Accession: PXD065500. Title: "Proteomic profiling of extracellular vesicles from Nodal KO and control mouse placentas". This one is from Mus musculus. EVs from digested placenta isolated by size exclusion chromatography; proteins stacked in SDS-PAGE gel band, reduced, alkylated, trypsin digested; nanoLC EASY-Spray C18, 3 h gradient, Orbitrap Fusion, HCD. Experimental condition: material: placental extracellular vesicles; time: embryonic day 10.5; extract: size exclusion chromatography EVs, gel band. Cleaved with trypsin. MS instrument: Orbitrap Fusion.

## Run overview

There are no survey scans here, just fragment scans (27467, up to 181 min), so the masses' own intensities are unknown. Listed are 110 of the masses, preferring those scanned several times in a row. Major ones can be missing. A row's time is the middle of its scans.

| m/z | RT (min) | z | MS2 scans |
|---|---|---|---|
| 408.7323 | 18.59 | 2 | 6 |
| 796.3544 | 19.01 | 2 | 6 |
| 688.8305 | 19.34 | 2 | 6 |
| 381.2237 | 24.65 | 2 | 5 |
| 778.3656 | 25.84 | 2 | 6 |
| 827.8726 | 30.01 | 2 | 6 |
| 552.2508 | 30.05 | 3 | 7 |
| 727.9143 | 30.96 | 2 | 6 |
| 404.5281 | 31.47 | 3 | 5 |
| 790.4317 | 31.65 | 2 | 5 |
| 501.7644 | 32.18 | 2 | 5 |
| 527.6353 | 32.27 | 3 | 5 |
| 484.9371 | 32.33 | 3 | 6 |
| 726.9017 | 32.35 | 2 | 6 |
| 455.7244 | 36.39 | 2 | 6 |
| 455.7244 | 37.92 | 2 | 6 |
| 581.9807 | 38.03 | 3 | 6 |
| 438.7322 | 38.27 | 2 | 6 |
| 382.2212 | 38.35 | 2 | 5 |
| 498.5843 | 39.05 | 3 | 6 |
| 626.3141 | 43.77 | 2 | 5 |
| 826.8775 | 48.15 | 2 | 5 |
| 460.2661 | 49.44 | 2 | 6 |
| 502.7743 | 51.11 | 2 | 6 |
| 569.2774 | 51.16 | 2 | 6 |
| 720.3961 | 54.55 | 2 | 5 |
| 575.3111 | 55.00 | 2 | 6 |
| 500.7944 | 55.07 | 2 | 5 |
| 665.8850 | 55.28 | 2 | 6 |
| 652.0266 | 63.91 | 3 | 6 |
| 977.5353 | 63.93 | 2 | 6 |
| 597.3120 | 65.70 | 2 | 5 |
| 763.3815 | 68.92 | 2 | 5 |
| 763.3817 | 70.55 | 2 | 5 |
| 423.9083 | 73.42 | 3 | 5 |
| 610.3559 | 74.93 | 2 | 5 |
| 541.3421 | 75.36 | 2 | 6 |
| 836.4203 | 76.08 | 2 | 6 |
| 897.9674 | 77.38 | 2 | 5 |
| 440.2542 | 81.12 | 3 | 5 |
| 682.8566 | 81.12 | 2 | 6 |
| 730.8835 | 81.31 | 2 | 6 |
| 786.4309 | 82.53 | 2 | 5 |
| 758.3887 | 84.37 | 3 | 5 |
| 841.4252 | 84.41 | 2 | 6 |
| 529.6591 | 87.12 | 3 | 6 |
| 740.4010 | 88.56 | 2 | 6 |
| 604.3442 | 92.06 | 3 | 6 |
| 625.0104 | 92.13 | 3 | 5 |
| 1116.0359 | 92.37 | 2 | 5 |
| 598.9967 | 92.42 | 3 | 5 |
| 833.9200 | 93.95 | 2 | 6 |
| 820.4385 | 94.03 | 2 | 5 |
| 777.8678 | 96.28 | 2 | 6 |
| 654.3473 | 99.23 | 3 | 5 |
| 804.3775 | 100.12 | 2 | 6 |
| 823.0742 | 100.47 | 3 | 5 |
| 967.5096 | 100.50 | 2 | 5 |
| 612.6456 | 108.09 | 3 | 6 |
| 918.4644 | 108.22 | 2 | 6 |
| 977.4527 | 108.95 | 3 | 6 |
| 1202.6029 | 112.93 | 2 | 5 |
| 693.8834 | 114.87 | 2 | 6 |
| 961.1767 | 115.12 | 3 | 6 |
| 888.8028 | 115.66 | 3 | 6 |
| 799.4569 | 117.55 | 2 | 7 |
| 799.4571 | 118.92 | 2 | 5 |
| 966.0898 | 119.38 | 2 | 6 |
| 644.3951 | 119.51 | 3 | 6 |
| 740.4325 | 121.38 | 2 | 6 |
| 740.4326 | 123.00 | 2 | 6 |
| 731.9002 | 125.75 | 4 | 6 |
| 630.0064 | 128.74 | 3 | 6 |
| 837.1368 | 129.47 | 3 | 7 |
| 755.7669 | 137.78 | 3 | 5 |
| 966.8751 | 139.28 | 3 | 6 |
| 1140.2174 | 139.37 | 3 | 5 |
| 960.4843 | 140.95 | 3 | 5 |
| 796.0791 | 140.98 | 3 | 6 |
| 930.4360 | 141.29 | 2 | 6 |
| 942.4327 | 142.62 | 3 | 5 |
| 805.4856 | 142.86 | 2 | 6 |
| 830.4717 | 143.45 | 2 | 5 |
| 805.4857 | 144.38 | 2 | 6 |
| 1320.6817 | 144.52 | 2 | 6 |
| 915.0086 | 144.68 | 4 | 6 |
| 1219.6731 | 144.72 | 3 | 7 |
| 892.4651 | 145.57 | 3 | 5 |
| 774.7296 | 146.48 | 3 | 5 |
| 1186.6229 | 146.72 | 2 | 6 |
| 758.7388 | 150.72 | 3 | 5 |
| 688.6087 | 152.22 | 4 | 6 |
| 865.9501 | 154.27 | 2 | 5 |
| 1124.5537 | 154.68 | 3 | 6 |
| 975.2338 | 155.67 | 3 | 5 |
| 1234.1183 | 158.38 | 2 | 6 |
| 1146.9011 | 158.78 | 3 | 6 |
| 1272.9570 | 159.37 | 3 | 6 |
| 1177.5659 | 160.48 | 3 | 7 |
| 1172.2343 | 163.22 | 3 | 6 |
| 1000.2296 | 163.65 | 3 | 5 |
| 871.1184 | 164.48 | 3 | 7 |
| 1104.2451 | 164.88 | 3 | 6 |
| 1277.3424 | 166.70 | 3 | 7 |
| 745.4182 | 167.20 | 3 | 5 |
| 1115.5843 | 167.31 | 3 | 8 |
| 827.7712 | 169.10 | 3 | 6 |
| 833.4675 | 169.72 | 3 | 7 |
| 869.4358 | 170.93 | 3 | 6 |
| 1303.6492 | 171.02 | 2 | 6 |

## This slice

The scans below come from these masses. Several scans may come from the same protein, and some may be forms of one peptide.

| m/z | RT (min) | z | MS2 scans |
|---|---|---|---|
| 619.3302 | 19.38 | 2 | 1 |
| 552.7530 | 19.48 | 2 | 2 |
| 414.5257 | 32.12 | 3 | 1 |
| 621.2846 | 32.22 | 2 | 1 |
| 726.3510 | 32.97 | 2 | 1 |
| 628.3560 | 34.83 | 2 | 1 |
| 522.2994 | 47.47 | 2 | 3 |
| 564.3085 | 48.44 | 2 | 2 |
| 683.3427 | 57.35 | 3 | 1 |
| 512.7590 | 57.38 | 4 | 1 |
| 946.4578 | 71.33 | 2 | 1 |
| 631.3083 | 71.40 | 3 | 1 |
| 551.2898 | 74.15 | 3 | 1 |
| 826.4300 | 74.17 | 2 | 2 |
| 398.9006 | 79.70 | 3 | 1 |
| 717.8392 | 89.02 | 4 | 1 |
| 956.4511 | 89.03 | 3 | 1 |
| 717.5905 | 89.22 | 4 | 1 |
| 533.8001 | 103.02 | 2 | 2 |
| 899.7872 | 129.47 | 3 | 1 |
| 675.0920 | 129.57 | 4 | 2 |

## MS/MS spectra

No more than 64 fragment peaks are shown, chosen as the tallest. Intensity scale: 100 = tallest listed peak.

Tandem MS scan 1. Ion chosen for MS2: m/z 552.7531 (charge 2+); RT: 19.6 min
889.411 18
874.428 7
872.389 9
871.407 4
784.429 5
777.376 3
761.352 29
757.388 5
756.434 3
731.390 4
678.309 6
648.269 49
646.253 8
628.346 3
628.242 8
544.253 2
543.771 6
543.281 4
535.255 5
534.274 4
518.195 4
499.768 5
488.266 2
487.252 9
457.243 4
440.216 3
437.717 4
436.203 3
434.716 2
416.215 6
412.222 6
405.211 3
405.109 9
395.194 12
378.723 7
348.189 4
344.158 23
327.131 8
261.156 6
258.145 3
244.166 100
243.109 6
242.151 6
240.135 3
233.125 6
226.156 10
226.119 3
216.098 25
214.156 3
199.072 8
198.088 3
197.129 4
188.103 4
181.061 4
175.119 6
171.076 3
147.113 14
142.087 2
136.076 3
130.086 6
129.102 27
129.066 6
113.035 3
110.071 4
Fragment ions:
mz,ion
129.066,int. AG
129.102,y1-H2O+
130.086,y1-NH3+
147.113,y1+
188.103,a2+
198.088,b2-H2O+
199.072,b2-NH3+
214.156,int. QI-CO
216.098,b2+
226.156,y2-H2O+
242.151,int. QI
243.109,int. NQ
244.166,y2+
327.131,b3-NH3+
344.158,b3+
405.109,int. C[+58.0055]AGD
416.215,y4+
436.203,y8-H2O++
440.216,b4-NH3+
457.243,b4+
487.252,y5+
648.269,y6+
761.352,y7+
871.407,y8-H2O+
872.389,y8-NH3+
889.411,y8+
Assignment: TNQIC[+58.0055]AGDPK (90%)
Protein: Granzyme B(G,H) (Gzmb, P04187)

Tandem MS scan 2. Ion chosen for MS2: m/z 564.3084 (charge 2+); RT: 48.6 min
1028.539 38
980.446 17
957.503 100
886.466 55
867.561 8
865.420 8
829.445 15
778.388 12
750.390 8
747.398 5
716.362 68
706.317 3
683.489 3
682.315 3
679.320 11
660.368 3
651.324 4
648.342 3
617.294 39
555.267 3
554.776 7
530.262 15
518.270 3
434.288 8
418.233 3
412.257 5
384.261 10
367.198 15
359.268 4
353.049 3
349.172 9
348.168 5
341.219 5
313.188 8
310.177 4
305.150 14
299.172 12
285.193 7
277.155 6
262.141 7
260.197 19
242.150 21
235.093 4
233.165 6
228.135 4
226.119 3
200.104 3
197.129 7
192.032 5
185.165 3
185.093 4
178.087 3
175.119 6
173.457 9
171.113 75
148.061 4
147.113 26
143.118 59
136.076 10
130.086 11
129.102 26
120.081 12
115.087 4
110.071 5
Fragment ions:
mz,ion
129.102,y1-H2O+
130.086,y1-NH3+
136.076,immonium Y
143.118,a2+
147.113,y1+
171.113,b2+
200.104,int. AAG
242.150,b3+
299.172,b4+
310.177,y2+
313.188,int. AAGI
341.219,int. AGIV
367.198,y3+
384.261,a5+
412.257,b5+
530.262,y4+
617.294,y5+
716.362,y6+
829.445,y7+
886.466,y8+
957.503,y9+
1028.539,y10+
Assignment: VAAGIVSYGYK (99%)
Protein: Granzyme B(G,H) (Gzmb, P04187)

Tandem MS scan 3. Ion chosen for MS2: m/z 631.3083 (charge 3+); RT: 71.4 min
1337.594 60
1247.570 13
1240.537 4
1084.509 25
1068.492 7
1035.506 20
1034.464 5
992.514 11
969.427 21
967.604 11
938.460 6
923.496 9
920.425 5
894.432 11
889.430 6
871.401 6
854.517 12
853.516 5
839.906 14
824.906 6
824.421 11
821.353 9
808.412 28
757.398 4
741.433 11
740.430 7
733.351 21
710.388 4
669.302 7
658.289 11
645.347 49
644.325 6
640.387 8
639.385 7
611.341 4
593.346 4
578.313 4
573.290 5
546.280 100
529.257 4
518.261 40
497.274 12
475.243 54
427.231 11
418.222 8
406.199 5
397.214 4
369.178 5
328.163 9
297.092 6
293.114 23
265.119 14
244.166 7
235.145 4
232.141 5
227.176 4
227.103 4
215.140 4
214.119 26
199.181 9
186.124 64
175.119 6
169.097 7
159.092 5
Fragment ions:
mz,ion
159.092,immonium W
175.119,y1+
186.124,a2+
214.119,b2+
232.141,y2+
328.163,b3+
369.178,int. PGDV
418.222,y3+
427.231,b4+
475.243,y4+
529.257,y5-NH3+
546.280,y5+
645.347,y6+
669.302,y12++
733.351,y13++
808.412,y7+
824.421,b8+
839.906,y15++
923.496,b9+
969.427,y8+
1068.492,y9+
1084.509,b10+
1240.537,y11+
1247.570,b11+
1337.594,y12+
Assignment: NVNVKPGDVC[+58.0055]YVAGWGR (90%)
Protein: Granzyme B(G,H) (Gzmb, P04187)
Probable second peptide in the scan: YEILTPNAIPK (2+, m/z 629.86): y2+ 244.166, b2+ 293.114, b3+ 406.199, y6+ 639.385, y7+ 740.430, y8+ 853.516

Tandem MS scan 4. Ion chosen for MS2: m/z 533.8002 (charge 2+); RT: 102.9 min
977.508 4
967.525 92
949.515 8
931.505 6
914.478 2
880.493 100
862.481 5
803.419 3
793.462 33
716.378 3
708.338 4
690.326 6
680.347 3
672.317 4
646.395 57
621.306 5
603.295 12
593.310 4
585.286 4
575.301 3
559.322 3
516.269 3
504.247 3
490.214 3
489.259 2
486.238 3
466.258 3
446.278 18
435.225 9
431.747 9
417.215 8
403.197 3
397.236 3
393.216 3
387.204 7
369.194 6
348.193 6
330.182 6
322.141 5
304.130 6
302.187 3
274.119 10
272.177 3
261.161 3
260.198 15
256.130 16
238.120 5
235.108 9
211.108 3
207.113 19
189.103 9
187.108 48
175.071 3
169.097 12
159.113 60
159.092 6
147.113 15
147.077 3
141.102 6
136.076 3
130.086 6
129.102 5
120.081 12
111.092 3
Fragment ions:
mz,ion
120.081,immonium F
129.102,y1-H2O+
130.086,y1-NH3+
147.077,int. SS-CO
147.113,y1+
159.092,immonium W
159.113,a2+
169.097,b2-H2O+
175.071,int. SS
187.108,b2+
207.113,int. SF-CO
235.108,int. SF
256.130,b3-H2O+
260.198,y2+
261.161,int. FL
274.119,int. SW
304.130,int. SSF-H2O
322.141,int. SSF
330.182,int. SFL-H2O
348.193,int. SFL
369.194,int. LSW-H2O
387.204,int. LSW
397.236,y6++
403.197,b4-H2O+
431.747,y7-H2O++
435.225,int. SSFL
446.278,y3+
646.395,y5+
793.462,y6+
862.481,y7-H2O+
880.493,y7+
949.515,y8-H2O+
967.525,y8+
Assignment: VSSFLSWIK (99%)
Protein: Granzyme B(G,H) (Gzmb, P04187)

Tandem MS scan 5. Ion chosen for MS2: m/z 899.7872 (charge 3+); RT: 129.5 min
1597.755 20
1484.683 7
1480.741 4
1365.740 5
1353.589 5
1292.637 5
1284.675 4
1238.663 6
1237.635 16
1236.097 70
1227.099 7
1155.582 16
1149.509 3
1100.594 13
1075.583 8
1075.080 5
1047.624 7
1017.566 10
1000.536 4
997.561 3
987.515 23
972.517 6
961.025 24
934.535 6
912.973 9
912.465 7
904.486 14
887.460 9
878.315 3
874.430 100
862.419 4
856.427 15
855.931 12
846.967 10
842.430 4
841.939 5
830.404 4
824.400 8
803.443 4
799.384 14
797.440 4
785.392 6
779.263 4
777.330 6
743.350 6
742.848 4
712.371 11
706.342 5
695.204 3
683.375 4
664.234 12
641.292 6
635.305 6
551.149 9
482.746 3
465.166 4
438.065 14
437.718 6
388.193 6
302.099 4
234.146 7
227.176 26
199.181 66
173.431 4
Fragment ions:
mz,ion
199.181,a2+
227.176,b2+
234.146,y2+
388.193,b3+
437.718,y9++
438.065,int. C[+58.0055]C[+58.0055]D
551.149,int. IC[+58.0055]C[+58.0055]D
635.305,y6+
664.234,b5+
683.375,y13++
706.342,y7+
777.330,b6+
797.440,y15++
799.384,b13++
824.400,y22+++
846.967,y16++
855.931,b14++
856.427,y9-H2O+
874.430,y9+
904.486,y17++
912.465,b15++
912.973,b15++ M+1
987.515,y10+
1017.566,y19++
1075.080,y20++
1075.583,y20++ M+1
1100.594,y11+
1155.582,y21++
1227.099,y22-H2O++
1236.097,y22++
1237.635,y12+
1292.637,y23++
1365.740,y13+
1597.755,b13+
Assignment: LIC[+58.0055]C[+58.0055]DILDVLDKHLIPAANTGESK (90%)
Protein: 14-3-3 protein epsilon (Ywhae, P62259)

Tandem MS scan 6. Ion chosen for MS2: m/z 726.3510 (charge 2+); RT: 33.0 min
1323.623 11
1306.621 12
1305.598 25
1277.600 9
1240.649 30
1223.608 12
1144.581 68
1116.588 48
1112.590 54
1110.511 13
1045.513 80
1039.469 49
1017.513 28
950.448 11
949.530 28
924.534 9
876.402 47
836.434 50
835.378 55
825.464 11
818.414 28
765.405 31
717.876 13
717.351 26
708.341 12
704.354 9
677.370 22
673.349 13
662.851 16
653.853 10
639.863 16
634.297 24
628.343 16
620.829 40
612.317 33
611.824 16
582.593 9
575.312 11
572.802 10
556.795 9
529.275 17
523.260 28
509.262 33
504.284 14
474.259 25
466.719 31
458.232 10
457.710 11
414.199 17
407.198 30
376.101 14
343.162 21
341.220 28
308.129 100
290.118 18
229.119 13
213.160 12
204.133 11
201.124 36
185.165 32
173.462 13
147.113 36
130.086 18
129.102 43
Fragment ions:
mz,ion
129.102,y1-H2O+
130.086,y1-NH3+
147.113,y1+
290.118,y2-H2O+
308.129,y2+
407.198,y3+
457.710,b10-H2O++
466.719,b10++
523.260,b11++
572.802,b12++
634.297,b6+
717.351,parent-H2O++
818.414,y8+
835.378,b9+
1017.513,a11+
1045.513,b11+
1116.588,a12+
1144.581,b12+
1277.600,a13+
1305.598,b13+
1306.621,b13+ M+1
Assignment: ASFRGDSGGPLVC[+58.0055]K (90%)
Protein: Granzyme B(G,H) (Gzmb, P04187)
Probable second peptide in the scan: VIQYLAHVASSHK (2+, m/z 726.90): b2+ 213.160, b3+ 341.220, y4+ 458.232, b4+ 504.284, y5+ 529.275, y6+ 628.343, y7+ 765.405, b7+ 825.464, y8+ 836.434, b8+ 924.534, y9+ 949.530, y10+ 1112.590, y11+ 1240.649

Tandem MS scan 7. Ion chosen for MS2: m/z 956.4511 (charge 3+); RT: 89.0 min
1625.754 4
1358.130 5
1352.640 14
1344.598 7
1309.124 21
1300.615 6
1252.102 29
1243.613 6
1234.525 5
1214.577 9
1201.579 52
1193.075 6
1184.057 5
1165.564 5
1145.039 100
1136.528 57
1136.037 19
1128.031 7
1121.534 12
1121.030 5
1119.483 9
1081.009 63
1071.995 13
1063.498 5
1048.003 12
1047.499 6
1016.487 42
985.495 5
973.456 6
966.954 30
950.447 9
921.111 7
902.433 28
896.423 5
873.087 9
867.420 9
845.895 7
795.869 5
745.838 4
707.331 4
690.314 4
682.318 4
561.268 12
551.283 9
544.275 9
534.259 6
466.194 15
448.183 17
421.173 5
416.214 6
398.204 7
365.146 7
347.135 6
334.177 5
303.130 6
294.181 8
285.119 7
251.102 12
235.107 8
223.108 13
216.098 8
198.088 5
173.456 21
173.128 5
Fragment ions:
mz,ion
198.088,int. NT-H2O
216.098,int. NT
223.108,a2+
251.102,b2+
285.119,int. SNT-H2O
294.181,y2+
303.130,int. SNT
347.135,b3-H2O+
365.146,b3+
416.214,int. SNTL
448.183,b4-H2O+
466.194,b4+
544.275,y4+
561.268,b5-H2O+
690.314,b6-NH3+
707.331,b6+
745.838,y11++
845.895,y13++
873.087,y21+++
902.433,y14++
950.447,parent-H2O+++
966.954,y15++
1016.487,y16++
1071.995,y17-H2O++
1081.009,y17++
1119.483,y8+
1136.037,y18-H2O++
1136.528,y18-NH3++
1145.039,y18++
1193.075,y19-NH3++
1201.579,y19++
1252.102,y20++
1300.615,y21-NH3++
1309.124,y21++
1344.598,y10-H2O+
1352.640,y22++
Assignment: YSNTLQEVELTVQKDREC[+58.0055]ESYFK (90%)
Protein: Granzyme B(G,H) (Gzmb, P04187)

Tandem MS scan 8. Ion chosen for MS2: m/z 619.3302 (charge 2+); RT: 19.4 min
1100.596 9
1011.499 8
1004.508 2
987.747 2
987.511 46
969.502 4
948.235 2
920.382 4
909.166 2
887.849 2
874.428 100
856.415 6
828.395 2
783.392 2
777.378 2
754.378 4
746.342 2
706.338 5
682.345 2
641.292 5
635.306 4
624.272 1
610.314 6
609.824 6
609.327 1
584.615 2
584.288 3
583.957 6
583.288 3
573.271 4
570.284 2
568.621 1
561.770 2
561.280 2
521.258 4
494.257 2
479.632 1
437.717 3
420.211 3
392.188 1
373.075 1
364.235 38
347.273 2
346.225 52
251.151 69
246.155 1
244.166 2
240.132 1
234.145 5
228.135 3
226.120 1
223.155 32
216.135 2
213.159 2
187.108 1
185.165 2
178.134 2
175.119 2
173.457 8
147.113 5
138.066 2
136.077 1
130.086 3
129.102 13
Relative to scan 5, this peptide measures about 1459.69 Da lighter. Recurring here: scan 5's y2+, y6+, y7+, y9+, y9++, y10+ and y11+.
Fragment ions:
mz,ion
129.102,y1-H2O+
130.086,y1-NH3+
147.113,y1+
216.135,y2-H2O+
223.155,a2+
234.145,y2+
240.132,int. PAA
251.151,b2+
346.225,b3-H2O+
364.235,b3+
420.211,y4+
437.717,y9++
494.257,y10++
521.258,y5+
635.306,y6+
706.338,y7+
777.378,y8+
856.415,y9-H2O+
874.428,y9+
969.502,y10-H2O+
987.511,y10+
1004.508,b10+
1100.596,y11+
Assignment: HLIPAANTGESK (99%)
Protein: 14-3-3 protein epsilon (Ywhae, P62259)

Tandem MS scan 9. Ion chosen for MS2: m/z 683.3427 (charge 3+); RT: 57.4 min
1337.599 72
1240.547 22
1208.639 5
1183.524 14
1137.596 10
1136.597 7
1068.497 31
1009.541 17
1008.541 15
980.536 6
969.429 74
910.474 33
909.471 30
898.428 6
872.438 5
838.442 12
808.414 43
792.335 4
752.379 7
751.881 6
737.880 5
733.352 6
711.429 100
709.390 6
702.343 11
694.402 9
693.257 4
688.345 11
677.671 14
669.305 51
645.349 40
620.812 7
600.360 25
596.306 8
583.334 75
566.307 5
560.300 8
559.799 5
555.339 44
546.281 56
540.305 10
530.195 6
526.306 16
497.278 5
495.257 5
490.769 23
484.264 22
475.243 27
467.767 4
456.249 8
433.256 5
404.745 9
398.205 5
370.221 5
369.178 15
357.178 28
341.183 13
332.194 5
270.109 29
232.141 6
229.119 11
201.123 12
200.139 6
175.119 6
Against scan 3, the neutral mass is about 156.10 Da heavier. Shared peaks include that scan's y6+, y7+, y8+, y9+, y11+, y12+, y12++ and y13++. Moved by the same mass: scan 3's b2+ to 370.221 (b3+ here), b3+ to 484.264 (b4+ here), b4+ to 583.334 (b5+ here), b8+ to 980.536 (b9+ here).
Fragment ions:
mz,ion
175.119,y1+
232.141,y2+
270.109,int. PGD
369.178,int. PGDV
370.221,b3+
398.205,int. KPGD
404.745,b7++
433.256,b8++
475.243,y4+
484.264,b4+
490.769,b9++
530.195,int. PGDVC[+58.0055]
540.305,b10++
546.281,y5+
555.339,a5+
566.307,b5-NH3+
583.334,b5+
620.812,b11++
645.349,y6+
669.305,y12++
677.671,parent-NH3+++
693.257,int. PGDVC[+58.0055]Y
694.402,b6-NH3+
702.343,b12++
711.429,b6+
733.352,y13++
751.881,b13++
752.379,b13++ M+1
808.414,y7+
969.429,y8+
980.536,b9+
1068.497,y9+
1183.524,y10+
1240.547,y11+
1337.599,y12+
Assignment: RNVNVKPGDVC[+58.0055]YVAGWGR (90%)
Protein: Granzyme B(G,H) (Gzmb, P04187)

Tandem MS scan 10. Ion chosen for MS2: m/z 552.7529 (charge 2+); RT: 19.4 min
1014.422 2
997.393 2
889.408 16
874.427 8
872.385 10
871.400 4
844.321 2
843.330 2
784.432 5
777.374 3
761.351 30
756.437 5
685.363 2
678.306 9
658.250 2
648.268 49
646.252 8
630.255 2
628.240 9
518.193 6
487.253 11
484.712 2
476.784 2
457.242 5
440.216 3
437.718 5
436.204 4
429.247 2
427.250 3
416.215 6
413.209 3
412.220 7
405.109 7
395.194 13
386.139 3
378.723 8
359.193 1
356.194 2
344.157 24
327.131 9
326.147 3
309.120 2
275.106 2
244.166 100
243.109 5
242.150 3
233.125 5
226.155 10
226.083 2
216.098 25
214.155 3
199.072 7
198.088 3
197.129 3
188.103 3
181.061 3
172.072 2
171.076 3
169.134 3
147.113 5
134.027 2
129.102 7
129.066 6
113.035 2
Same precursor as scan 1 and at about the same time. Recurring here: scan 1's b4+, y1+, y2+, y4+, y5+, y6+, y7+ and y8+.
Fragment ions:
mz,ion
129.066,int. AG
129.102,y1-H2O+
147.113,y1+
188.103,a2+
198.088,b2-H2O+
199.072,b2-NH3+
214.155,int. QI-CO
216.098,b2+
226.155,y2-H2O+
242.150,int. QI
243.109,int. NQ
244.166,y2+
275.106,int. IC[+58.0055]
326.147,b3-H2O+
327.131,b3-NH3+
344.157,b3+
356.194,int. NQI
359.193,y3+
405.109,int. C[+58.0055]AGD
416.215,y4+
429.247,a4+
436.204,y8-H2O++
440.216,b4-NH3+
457.242,b4+
487.253,y5+
630.255,y6-H2O+
648.268,y6+
761.351,y7+
843.330,b8-H2O+
844.321,b8-NH3+
871.400,y8-H2O+
872.385,y8-NH3+
889.408,y8+
Assignment: TNQIC[+58.0055]AGDPK (90%)
Protein: Granzyme B(G,H) (Gzmb, P04187)

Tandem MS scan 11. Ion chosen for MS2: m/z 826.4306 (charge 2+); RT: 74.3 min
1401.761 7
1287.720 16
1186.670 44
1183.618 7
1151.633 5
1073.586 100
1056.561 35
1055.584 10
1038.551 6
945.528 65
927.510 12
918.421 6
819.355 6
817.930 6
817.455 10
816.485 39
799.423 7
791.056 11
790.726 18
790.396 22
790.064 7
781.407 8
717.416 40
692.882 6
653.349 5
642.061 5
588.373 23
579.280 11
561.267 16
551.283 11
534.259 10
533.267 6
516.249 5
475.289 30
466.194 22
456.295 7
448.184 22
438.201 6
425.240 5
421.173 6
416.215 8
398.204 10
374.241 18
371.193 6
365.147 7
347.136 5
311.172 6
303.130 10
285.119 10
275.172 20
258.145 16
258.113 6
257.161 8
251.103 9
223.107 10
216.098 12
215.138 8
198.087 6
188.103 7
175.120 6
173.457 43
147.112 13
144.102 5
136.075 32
Against scan 7, the neutral mass is about 1215.48 Da lighter. Recurring here: scan 7's b2+, b3+ and b4+.
Fragment ions:
mz,ion
136.075,immonium Y
147.112,y1+
188.103,int. NT-CO
198.087,int. NT-H2O
215.138,int. TL
216.098,int. NT
223.107,a2+
251.103,b2+
257.161,y2-H2O+
258.113,int. QE
258.145,y2-NH3+
275.172,y2+
285.119,int. SNT-H2O
303.130,int. SNT
347.136,b3-H2O+
365.147,b3+
371.193,int. LQE
374.241,y3+
416.215,int. SNTL
438.201,a4+
448.184,b4-H2O+
466.194,b4+
475.289,y4+
551.283,a5+
561.267,b5-H2O+
579.280,b5+
588.373,y5+
717.416,y6+
816.485,y7+
819.355,b7-NH3+
918.421,b8-NH3+
927.510,y8-H2O+
945.528,y8+
1055.584,y9-H2O+
1056.561,y9-NH3+
1073.586,y9+
1186.670,y10+
1287.720,y11+
1401.761,y12+
Assignment: YSNTLQEVELTVQK (99%)
Protein: Granzyme B(G,H) (Gzmb, P04187)

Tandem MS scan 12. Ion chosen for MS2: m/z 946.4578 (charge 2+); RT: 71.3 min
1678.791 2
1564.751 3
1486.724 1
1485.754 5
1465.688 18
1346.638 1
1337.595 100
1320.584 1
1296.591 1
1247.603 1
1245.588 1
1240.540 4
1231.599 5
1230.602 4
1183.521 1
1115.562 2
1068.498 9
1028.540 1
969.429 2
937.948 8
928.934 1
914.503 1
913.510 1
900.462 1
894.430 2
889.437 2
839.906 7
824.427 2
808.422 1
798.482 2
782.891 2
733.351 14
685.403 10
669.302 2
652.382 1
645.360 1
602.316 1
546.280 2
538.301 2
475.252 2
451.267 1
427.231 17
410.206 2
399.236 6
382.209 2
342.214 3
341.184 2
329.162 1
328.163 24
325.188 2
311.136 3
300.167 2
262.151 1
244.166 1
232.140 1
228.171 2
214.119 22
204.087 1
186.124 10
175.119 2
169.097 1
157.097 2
Same neutral mass as scan 3, at another charge and at about the same time. The peaks in common include scan 3's y7+, y8+, y9+, y11+, y12+, y12++, y13++ and y15++.
Fragment ions:
mz,ion
175.119,y1+
186.124,a2+
214.119,b2+
228.171,int. VK
232.140,y2+
300.167,a3+
311.136,b3-NH3+
328.163,b3+
329.162,b3+ M+1
342.214,int. NVK
399.236,a4+
410.206,b4-NH3+
427.231,b4+
538.301,b5-NH3+
546.280,y5+
652.382,b6+
669.302,y12++
733.351,y13++
782.891,y14++
808.422,y7+
824.427,b8+
839.906,y15++
889.437,y16++
937.948,parent-NH3++
969.429,y8+
1068.498,y9+
1183.521,y10+
1240.540,y11+
1320.584,y12-NH3+
1337.595,y12+
1346.638,b12+
1465.688,y13+
1564.751,y14+
1678.791,y15+
Assignment: NVNVKPGDVC[+58.0055]YVAGWGR (90%)
Protein: Granzyme B(G,H) (Gzmb, P04187)

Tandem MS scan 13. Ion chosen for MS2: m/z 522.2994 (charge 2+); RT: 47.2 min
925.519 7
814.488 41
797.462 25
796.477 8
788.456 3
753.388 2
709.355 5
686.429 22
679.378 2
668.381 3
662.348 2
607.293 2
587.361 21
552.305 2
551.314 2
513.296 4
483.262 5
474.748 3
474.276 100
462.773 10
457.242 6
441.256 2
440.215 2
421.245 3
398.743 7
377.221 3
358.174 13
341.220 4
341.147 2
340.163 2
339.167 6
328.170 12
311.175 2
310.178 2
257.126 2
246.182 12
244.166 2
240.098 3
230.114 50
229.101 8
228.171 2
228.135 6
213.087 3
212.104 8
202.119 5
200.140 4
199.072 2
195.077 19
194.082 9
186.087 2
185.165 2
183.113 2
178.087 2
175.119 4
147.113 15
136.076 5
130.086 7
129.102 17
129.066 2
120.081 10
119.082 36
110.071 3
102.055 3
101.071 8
Fragment ions:
mz,ion
101.071,immonium Q
129.102,y1-H2O+
130.086,y1-NH3+
147.113,y1+
200.140,int. QV-CO
202.119,a2+
212.104,b2-H2O+
213.087,b2-NH3+
228.135,int. QV
228.171,y2-H2O+
229.101,int. PM
230.114,b2+
246.182,y2+
257.126,int. QQ
328.170,int. PMV
340.163,b3-H2O+
341.147,b3-NH3+
341.220,int. QVI
358.174,b3+
377.221,y3+
440.215,b4-NH3+
441.256,int. VIPM
457.242,b4+
474.276,y4+
513.296,parent-H2O++
587.361,y5+
686.429,y6+
797.462,y7-NH3+
814.488,y7+
925.519,y8-NH3+
Assignment: TQQVIPMVK (99%)
Protein: Granzyme B(G,H) (Gzmb, P04187)

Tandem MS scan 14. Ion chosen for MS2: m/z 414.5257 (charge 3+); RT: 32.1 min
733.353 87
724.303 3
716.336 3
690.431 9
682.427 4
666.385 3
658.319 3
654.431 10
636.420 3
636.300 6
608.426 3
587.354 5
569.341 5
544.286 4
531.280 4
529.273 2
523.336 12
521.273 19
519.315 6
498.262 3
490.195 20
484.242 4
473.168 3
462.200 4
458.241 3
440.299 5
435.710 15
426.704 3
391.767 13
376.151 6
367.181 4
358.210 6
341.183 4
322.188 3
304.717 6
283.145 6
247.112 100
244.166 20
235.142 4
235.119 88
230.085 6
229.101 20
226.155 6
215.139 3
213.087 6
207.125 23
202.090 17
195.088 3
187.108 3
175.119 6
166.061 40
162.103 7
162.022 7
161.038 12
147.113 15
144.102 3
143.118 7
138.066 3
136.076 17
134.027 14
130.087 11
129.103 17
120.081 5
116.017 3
Fragment ions:
mz,ion
129.103,y1-H2O+
130.087,y1-NH3+
134.027,a1+
136.076,immonium Y
147.113,y1+
207.125,int. PH-CO
213.087,int. PD
226.155,y2-H2O+
235.119,int. PH
244.166,y2+
247.112,a2+
341.183,y3-NH3+
358.210,y3+
367.181,y6++
376.151,int. PDY
426.704,y7-H2O++
435.710,y7++
490.195,int. PDYN
521.273,y4+
636.300,y5+
724.303,int. PHPDYN
733.353,y6+
Assignment: C[+58.0055]IPHPDYNPK (90%)
Protein: Granzyme B(G,H) (Gzmb, P04187)

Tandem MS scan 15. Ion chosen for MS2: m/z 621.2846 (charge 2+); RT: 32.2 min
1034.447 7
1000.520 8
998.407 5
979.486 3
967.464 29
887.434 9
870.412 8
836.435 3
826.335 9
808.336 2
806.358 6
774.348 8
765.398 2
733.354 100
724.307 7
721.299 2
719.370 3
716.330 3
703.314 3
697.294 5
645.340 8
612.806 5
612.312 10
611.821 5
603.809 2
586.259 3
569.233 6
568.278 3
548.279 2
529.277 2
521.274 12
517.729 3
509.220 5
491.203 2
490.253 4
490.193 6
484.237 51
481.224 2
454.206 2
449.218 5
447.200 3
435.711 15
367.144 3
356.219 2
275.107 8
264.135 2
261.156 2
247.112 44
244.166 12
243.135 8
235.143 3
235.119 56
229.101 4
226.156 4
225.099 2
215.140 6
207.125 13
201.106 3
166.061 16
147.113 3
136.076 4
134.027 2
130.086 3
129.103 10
The same neutral mass as scan 14, in a different charge state and at about the same time. The peaks in common include that scan's y1+, y2+, y4+, y6+ and y7++.
Fragment ions:
mz,ion
129.103,y1-H2O+
130.086,y1-NH3+
134.027,a1+
136.076,immonium Y
147.113,y1+
207.125,int. PH-CO
226.156,y2-H2O+
235.119,int. PH
244.166,y2+
247.112,a2+
275.107,b2+
435.711,y7++
447.200,int. PHPD
481.224,a4+
484.237,y8++
490.193,int. PDYN
491.203,int. PDYN M+1
509.220,b4+
521.274,y4+
716.330,y6-NH3+
721.299,b6+
724.307,int. PHPDYN
733.354,y6+
870.412,y7+
967.464,y8+
998.407,b8+
Assignment: C[+58.0055]IPHPDYNPK (90%)
Protein: Granzyme B(G,H) (Gzmb, P04187)

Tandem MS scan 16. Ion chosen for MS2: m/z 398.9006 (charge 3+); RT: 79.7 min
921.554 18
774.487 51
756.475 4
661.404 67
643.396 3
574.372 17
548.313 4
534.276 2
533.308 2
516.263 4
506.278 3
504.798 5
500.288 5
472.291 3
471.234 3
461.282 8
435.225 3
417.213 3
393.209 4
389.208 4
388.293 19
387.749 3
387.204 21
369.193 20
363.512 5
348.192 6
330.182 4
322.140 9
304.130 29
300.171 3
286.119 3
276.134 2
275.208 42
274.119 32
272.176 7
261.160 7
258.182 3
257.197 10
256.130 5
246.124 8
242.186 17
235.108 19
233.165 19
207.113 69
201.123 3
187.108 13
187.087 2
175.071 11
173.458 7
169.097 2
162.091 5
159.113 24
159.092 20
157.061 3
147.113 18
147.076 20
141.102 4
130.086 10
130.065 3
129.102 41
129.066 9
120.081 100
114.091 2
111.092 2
Against scan 4, this peptide measures about 128.09 Da heavier. The peaks in common include that scan's b2+ and y1+. Shifted by that mass, divided by the ion's charge: scan 4's y2+ to 388.293 (y3+ here), y3+ to 574.372 (y4+ here), y5+ to 774.487 (y6+ here), y6+ to 921.554 (y7+ here), y6++ to 461.282 (y7++ here).
Fragment ions:
mz,ion
120.081,immonium F
129.102,y1-H2O+
130.086,y1-NH3+
147.076,int. SS-CO
147.113,y1+
157.061,int. SS-H2O
159.092,immonium W
159.113,a2+
169.097,b2-H2O+
175.071,int. SS
187.108,b2+
201.123,int. LS
207.113,int. SF-CO
233.165,int. FL-CO
235.108,int. SF
242.186,int. IK
246.124,int. SW-CO
256.130,b3-H2O+
257.197,y2-H2O+
258.182,y2-NH3+
261.160,int. FL
272.176,int. WI-CO
274.119,int. SW
275.208,y2+
300.171,int. WI
304.130,int. SSF-H2O
322.140,int. SSF
330.182,int. SFL-H2O
348.192,int. SFL
369.193,int. LSW-H2O
387.204,int. LSW
387.749,y6++
388.293,y3+
435.225,int. SSFL
461.282,y7++
500.288,int. LSWI
504.798,y8++
534.276,int. FLSW
548.313,y9++
574.372,y4+
643.396,y5-H2O+
661.404,y5+
756.475,y6-H2O+
774.487,y6+
921.554,y7+
Assignment: VSSFLSWIKK (99%)
Protein: Granzyme B(G,H) (Gzmb, P04187)

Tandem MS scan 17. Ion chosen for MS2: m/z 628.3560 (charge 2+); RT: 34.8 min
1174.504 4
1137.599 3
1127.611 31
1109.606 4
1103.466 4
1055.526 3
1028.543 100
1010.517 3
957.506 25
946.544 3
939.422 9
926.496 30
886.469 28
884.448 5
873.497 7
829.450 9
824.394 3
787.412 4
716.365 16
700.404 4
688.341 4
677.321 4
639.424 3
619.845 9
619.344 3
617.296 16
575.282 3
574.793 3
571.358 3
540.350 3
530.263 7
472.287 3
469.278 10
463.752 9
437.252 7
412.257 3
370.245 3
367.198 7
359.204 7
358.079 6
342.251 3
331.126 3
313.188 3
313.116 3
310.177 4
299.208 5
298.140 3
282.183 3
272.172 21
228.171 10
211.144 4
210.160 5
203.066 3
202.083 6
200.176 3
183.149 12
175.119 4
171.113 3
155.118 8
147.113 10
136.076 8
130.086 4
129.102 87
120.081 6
Compared with scan 2, the neutral mass is about 128.10 Da heavier. Recurring here: scan 2's y3+, y4+, y5+, y6+, y7+, y8+, y9+ and y10+. Shifted by that mass: scan 2's b2+ to 299.208 (b3+ here), b3+ to 370.245 (b4+ here), b5+ to 540.350 (b6+ here).
Fragment ions:
mz,ion
129.102,y1-H2O+
130.086,y1-NH3+
136.076,immonium Y
147.113,y1+
171.113,int. VA
200.176,a2+
210.160,b2-H2O+
211.144,b2-NH3+
228.171,b2+
282.183,b3-NH3+
299.208,b3+
310.177,y2+
313.188,int. AAGI
342.251,a4+
367.198,y3+
370.245,b4+
530.263,y4+
540.350,b6+
617.296,y5+
619.344,parent-H2O++
619.845,parent-NH3++
639.424,b7+
716.365,y6+
829.450,y7+
886.469,y8+
946.544,b10+
957.506,y9+
1028.543,y10+
1109.606,b11+
1127.611,y11+
Assignment: KVAAGIVSYGYK (99%)
Protein: Granzyme B(G,H) (Gzmb, P04187)

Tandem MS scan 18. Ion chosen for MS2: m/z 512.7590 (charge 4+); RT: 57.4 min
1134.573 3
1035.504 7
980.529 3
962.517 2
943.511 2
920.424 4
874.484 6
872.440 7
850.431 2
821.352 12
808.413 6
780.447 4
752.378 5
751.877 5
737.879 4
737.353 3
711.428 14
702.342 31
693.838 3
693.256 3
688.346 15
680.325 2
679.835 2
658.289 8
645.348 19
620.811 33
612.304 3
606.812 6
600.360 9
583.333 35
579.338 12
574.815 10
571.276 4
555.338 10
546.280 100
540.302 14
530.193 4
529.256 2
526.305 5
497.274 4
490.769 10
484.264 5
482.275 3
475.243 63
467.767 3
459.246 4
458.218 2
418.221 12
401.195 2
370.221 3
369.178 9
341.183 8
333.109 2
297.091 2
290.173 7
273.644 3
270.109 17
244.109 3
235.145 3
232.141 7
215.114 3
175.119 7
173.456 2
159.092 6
The same neutral mass as scan 9, in a different charge state and at about the same time. Shared peaks include that scan's b12++, b13++, y1+, y2+, y4+, y5+, y6+ and y7+.
Fragment ions:
mz,ion
159.092,immonium W
175.119,y1+
215.114,y2-NH3+
232.141,y2+
244.109,int. GW
270.109,int. PGD
273.644,y5++
369.178,int. PGDV
370.221,b3+
401.195,y3-NH3+
418.221,y3+
458.218,y4-NH3+
475.243,y4+
484.264,b4+
490.769,b9++
529.256,y5-NH3+
530.193,int. PGDVC[+58.0055]
540.302,b10++
546.280,y5+
555.338,a5+
583.333,b5+
612.304,b11-NH3++
620.811,b11++
645.348,y6+
693.256,int. PGDVC[+58.0055]Y
702.342,b12++
711.428,b6+
751.877,b13++
752.378,b13++ M+1
808.413,y7+
962.517,b9-H2O+
980.529,b9+
Assignment: RNVNVKPGDVC[+58.0055]YVAGWGR (90%)
Protein: Granzyme B(G,H) (Gzmb, P04187)

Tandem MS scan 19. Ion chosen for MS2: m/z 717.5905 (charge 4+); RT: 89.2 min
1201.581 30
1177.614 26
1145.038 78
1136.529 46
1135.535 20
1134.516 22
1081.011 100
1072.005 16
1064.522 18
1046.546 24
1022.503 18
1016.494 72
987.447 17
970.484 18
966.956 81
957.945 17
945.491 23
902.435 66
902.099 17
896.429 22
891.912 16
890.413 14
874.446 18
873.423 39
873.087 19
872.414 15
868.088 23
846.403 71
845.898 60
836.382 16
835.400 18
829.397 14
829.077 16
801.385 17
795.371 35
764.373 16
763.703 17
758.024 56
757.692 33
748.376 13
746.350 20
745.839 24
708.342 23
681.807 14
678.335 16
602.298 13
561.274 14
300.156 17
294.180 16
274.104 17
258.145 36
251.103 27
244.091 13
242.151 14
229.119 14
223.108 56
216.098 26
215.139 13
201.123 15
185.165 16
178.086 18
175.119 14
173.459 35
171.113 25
Same neutral mass as scan 7, at another charge and at about the same time. Recurring here: scan 7's y13++, y14++, y15++, y16++, y17++, y18++, y19++ and y21+++.
Fragment ions:
mz,ion
201.123,int. TV
215.139,int. TL
216.098,int. NT
223.108,a2+
229.119,int. EV
242.151,int. LQ
251.103,b2+
294.180,y2+
561.274,b5-H2O+
681.807,y10++
745.839,y11++
746.350,y11++ M+1
763.703,y18+++
795.371,y12++
801.385,y19+++
836.382,b7+
845.898,y13++
846.403,y13++ M+1
873.087,y21+++
873.423,y21+++ M+1
902.099,y22+++
902.435,y14++
957.945,y15-H2O++
966.956,y15++
1016.494,y16++
1072.005,y17-H2O++
1081.011,y17++
1136.529,y18-NH3++
1145.038,y18++
1201.581,y19++
Assignment: YSNTLQEVELTVQKDREC[+58.0055]ESYFK (90%)
Protein: Granzyme B(G,H) (Gzmb, P04187)

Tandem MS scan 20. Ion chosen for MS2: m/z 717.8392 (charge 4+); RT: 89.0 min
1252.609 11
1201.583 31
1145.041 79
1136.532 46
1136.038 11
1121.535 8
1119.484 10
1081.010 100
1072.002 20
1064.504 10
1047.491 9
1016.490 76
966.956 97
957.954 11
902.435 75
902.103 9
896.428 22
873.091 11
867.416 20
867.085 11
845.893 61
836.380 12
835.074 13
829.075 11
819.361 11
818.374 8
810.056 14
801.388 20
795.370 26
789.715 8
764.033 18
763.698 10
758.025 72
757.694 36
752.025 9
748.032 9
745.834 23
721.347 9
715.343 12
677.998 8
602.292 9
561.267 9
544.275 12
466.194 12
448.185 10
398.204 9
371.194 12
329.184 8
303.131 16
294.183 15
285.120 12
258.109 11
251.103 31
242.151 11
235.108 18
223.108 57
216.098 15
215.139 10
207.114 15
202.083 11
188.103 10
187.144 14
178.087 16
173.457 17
Fragment ions:
mz,ion
187.144,int. TL-CO
188.103,int. NT-CO
202.083,int. SN
215.139,int. TL
216.098,int. NT
223.108,a2+
242.151,int. LQ
251.103,b2+
258.109,int. QE
285.120,int. SNT-H2O
294.183,y2+
303.131,int. SNT
329.184,int. NTL
371.194,int. LQE
448.185,b4-H2O+
466.194,b4+
544.275,y4+
561.267,b5-H2O+
677.998,y16+++
745.834,y11++
763.698,y18+++
764.033,y18+++ M+1
795.370,y12++
801.388,y19+++
818.374,b7-H2O+
819.361,b7-NH3+
835.074,y20+++
836.380,b7+
845.893,y13++
873.091,y21+++
902.103,y22+++
902.435,y14++
957.954,y15-H2O++
966.956,y15++
1016.490,y16++
1072.002,y17-H2O++
1081.010,y17++
1119.484,y8+
1136.038,y18-H2O++
1136.532,y18-NH3++
1145.041,y18++
1201.583,y19++
Assignment: YSNTLQEVELTVQKDREC[+58.0055]ESYFK as its M+1 isotope (90%)
Protein: Granzyme B(G,H) (Gzmb, P04187)

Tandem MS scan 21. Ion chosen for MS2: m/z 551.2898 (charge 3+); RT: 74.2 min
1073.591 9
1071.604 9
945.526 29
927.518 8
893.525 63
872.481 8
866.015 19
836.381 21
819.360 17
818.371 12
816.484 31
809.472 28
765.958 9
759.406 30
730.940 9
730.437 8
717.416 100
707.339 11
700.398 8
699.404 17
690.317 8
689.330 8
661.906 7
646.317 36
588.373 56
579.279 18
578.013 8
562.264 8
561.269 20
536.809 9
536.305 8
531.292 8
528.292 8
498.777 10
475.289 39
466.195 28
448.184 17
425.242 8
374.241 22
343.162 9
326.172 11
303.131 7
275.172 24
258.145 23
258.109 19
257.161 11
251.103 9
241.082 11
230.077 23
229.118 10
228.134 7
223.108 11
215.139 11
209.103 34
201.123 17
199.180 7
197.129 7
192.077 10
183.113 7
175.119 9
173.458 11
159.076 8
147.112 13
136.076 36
The same neutral mass as scan 11, at another charge and at about the same time. Shared peaks include scan 11's y2+, y3+, y4+, y5+, y6+, y7+, y8+ and y9+.
Fragment ions:
mz,ion
136.076,immonium Y
147.112,y1+
183.113,int. TV-H2O
197.129,int. TL-H2O
201.123,int. TV
215.139,int. TL
223.108,a2+
228.134,int. VQ
229.118,int. EV
251.103,b2+
257.161,y2-H2O+
258.109,int. QE
258.145,y2-NH3+
275.172,y2+
303.131,int. SNT
374.241,y3+
448.184,b4-H2O+
466.195,b4+
475.289,y4+
528.292,y9-H2O++
561.269,b5-H2O+
562.264,b5-H2O+ M+1
579.279,b5+
588.373,y5+
689.330,b6-H2O+
690.317,b6-NH3+
699.404,y6-H2O+
700.398,y6-H2O+ M+1
707.339,b6+
717.416,y6+
816.484,y7+
818.371,b7-H2O+
819.360,b7-NH3+
836.381,b7+
927.518,y8-H2O+
945.526,y8+
1073.591,y9+
Assignment: YSNTLQEVELTVQK (99%)
Protein: Granzyme B(G,H) (Gzmb, P04187)
Probable second peptide in the scan: DNLIDDLQR (2+, m/z 551.28): y1+ 175.119, b2+ 230.077, b3+ 343.162, y4+ 531.292, y5+ 646.317, y6+ 759.406, y7+ 872.481

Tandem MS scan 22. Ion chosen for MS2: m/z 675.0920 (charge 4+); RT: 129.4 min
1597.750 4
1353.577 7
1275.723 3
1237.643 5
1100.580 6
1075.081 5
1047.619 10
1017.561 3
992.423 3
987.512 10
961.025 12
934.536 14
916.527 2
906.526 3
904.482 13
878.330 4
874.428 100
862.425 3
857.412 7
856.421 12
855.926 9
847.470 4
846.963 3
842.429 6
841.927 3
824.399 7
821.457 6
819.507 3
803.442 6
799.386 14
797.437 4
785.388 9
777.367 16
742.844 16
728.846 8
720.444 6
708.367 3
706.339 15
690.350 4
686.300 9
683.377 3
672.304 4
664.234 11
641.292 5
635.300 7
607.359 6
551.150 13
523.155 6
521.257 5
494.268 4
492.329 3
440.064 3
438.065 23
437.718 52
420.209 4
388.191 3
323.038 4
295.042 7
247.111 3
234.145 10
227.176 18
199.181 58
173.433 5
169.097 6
Same neutral mass as scan 5, in a different charge state and at about the same time. Recurring here: scan 5's y12+, y13++, y15++, y16++, y17++, y19++, y20++ and y22+++.
Fragment ions:
mz,ion
169.097,int. PA
199.181,a2+
227.176,b2+
234.145,y2+
295.042,int. C[+58.0055]C[+58.0055]-CO
323.038,int. C[+58.0055]C[+58.0055]
388.191,b3+
420.209,y4+
437.718,y9++
438.065,int. C[+58.0055]C[+58.0055]D
492.329,int. KHLI
494.268,int. LDKH
521.257,y5+
551.150,int. IC[+58.0055]C[+58.0055]D
635.300,y6+
664.234,b5+
683.377,y13++
706.339,y7+
777.367,y8+
797.437,y15++
799.386,b13++
824.399,y22+++
846.963,y16++
847.470,y16++ M+1
855.926,b14++
856.421,y9-H2O+
857.412,y9-H2O+ M+1
874.428,y9+
904.482,y17++
987.512,y10+
1017.561,y19++
1075.081,y20++
1237.643,y12+
1597.750,b13+
Assignment: LIC[+58.0055]C[+58.0055]DILDVLDKHLIPAANTGESK (90%)
Protein: 14-3-3 protein epsilon (Ywhae, P62259)

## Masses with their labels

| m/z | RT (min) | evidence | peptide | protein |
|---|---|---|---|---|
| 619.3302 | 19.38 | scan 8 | HLIPAANTGESK | Ywhae |
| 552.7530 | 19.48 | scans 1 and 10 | TNQIC[+58.0055]AGDPK | Gzmb |
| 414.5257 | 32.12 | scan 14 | C[+58.0055]IPHPDYNPK | Gzmb |
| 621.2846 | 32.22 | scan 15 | C[+58.0055]IPHPDYNPK | Gzmb |
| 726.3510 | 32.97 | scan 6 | ASFRGDSGGPLVC[+58.0055]K | Gzmb |
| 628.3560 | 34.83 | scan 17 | KVAAGIVSYGYK | Gzmb |
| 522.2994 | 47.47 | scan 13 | TQQVIPMVK | Gzmb |
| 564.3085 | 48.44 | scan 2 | VAAGIVSYGYK | Gzmb |
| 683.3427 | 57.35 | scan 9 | RNVNVKPGDVC[+58.0055]YVAGWGR | Gzmb |
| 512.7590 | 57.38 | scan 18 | RNVNVKPGDVC[+58.0055]YVAGWGR | Gzmb |
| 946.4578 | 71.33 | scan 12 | NVNVKPGDVC[+58.0055]YVAGWGR | Gzmb |
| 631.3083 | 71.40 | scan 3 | NVNVKPGDVC[+58.0055]YVAGWGR | Gzmb |
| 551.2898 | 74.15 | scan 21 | YSNTLQEVELTVQK | Gzmb |
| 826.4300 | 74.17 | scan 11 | YSNTLQEVELTVQK | Gzmb |
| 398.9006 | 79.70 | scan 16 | VSSFLSWIKK | Gzmb |
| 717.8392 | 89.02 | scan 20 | YSNTLQEVELTVQKDREC[+58.0055]ESYFK as its M+1 isotope | Gzmb |
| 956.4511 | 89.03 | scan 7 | YSNTLQEVELTVQKDREC[+58.0055]ESYFK | Gzmb |
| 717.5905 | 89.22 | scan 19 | YSNTLQEVELTVQKDREC[+58.0055]ESYFK | Gzmb |
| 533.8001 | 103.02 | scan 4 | VSSFLSWIK | Gzmb |
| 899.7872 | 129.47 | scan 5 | LIC[+58.0055]C[+58.0055]DILDVLDKHLIPAANTGESK | Ywhae |
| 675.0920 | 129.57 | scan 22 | LIC[+58.0055]C[+58.0055]DILDVLDKHLIPAANTGESK | Ywhae |

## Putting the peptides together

- Scans 1, 2, 3, 4, 6, 7, 9, 10, 11, 12, 13, 14, 15, 16, 17, 18, 19, 20 and 21: 12 peptides of Granzyme B(G,H) (Gzmb, P04187). These scans cover residues 85-103, 132-149, 156-178, 184-193, 197-222 and 233-242 of its 247 residues.
- Scans 5, 8 and 22: 2 peptides of 14-3-3 protein epsilon (Ywhae, P62259). These scans cover residues 95-118 of its 255 residues.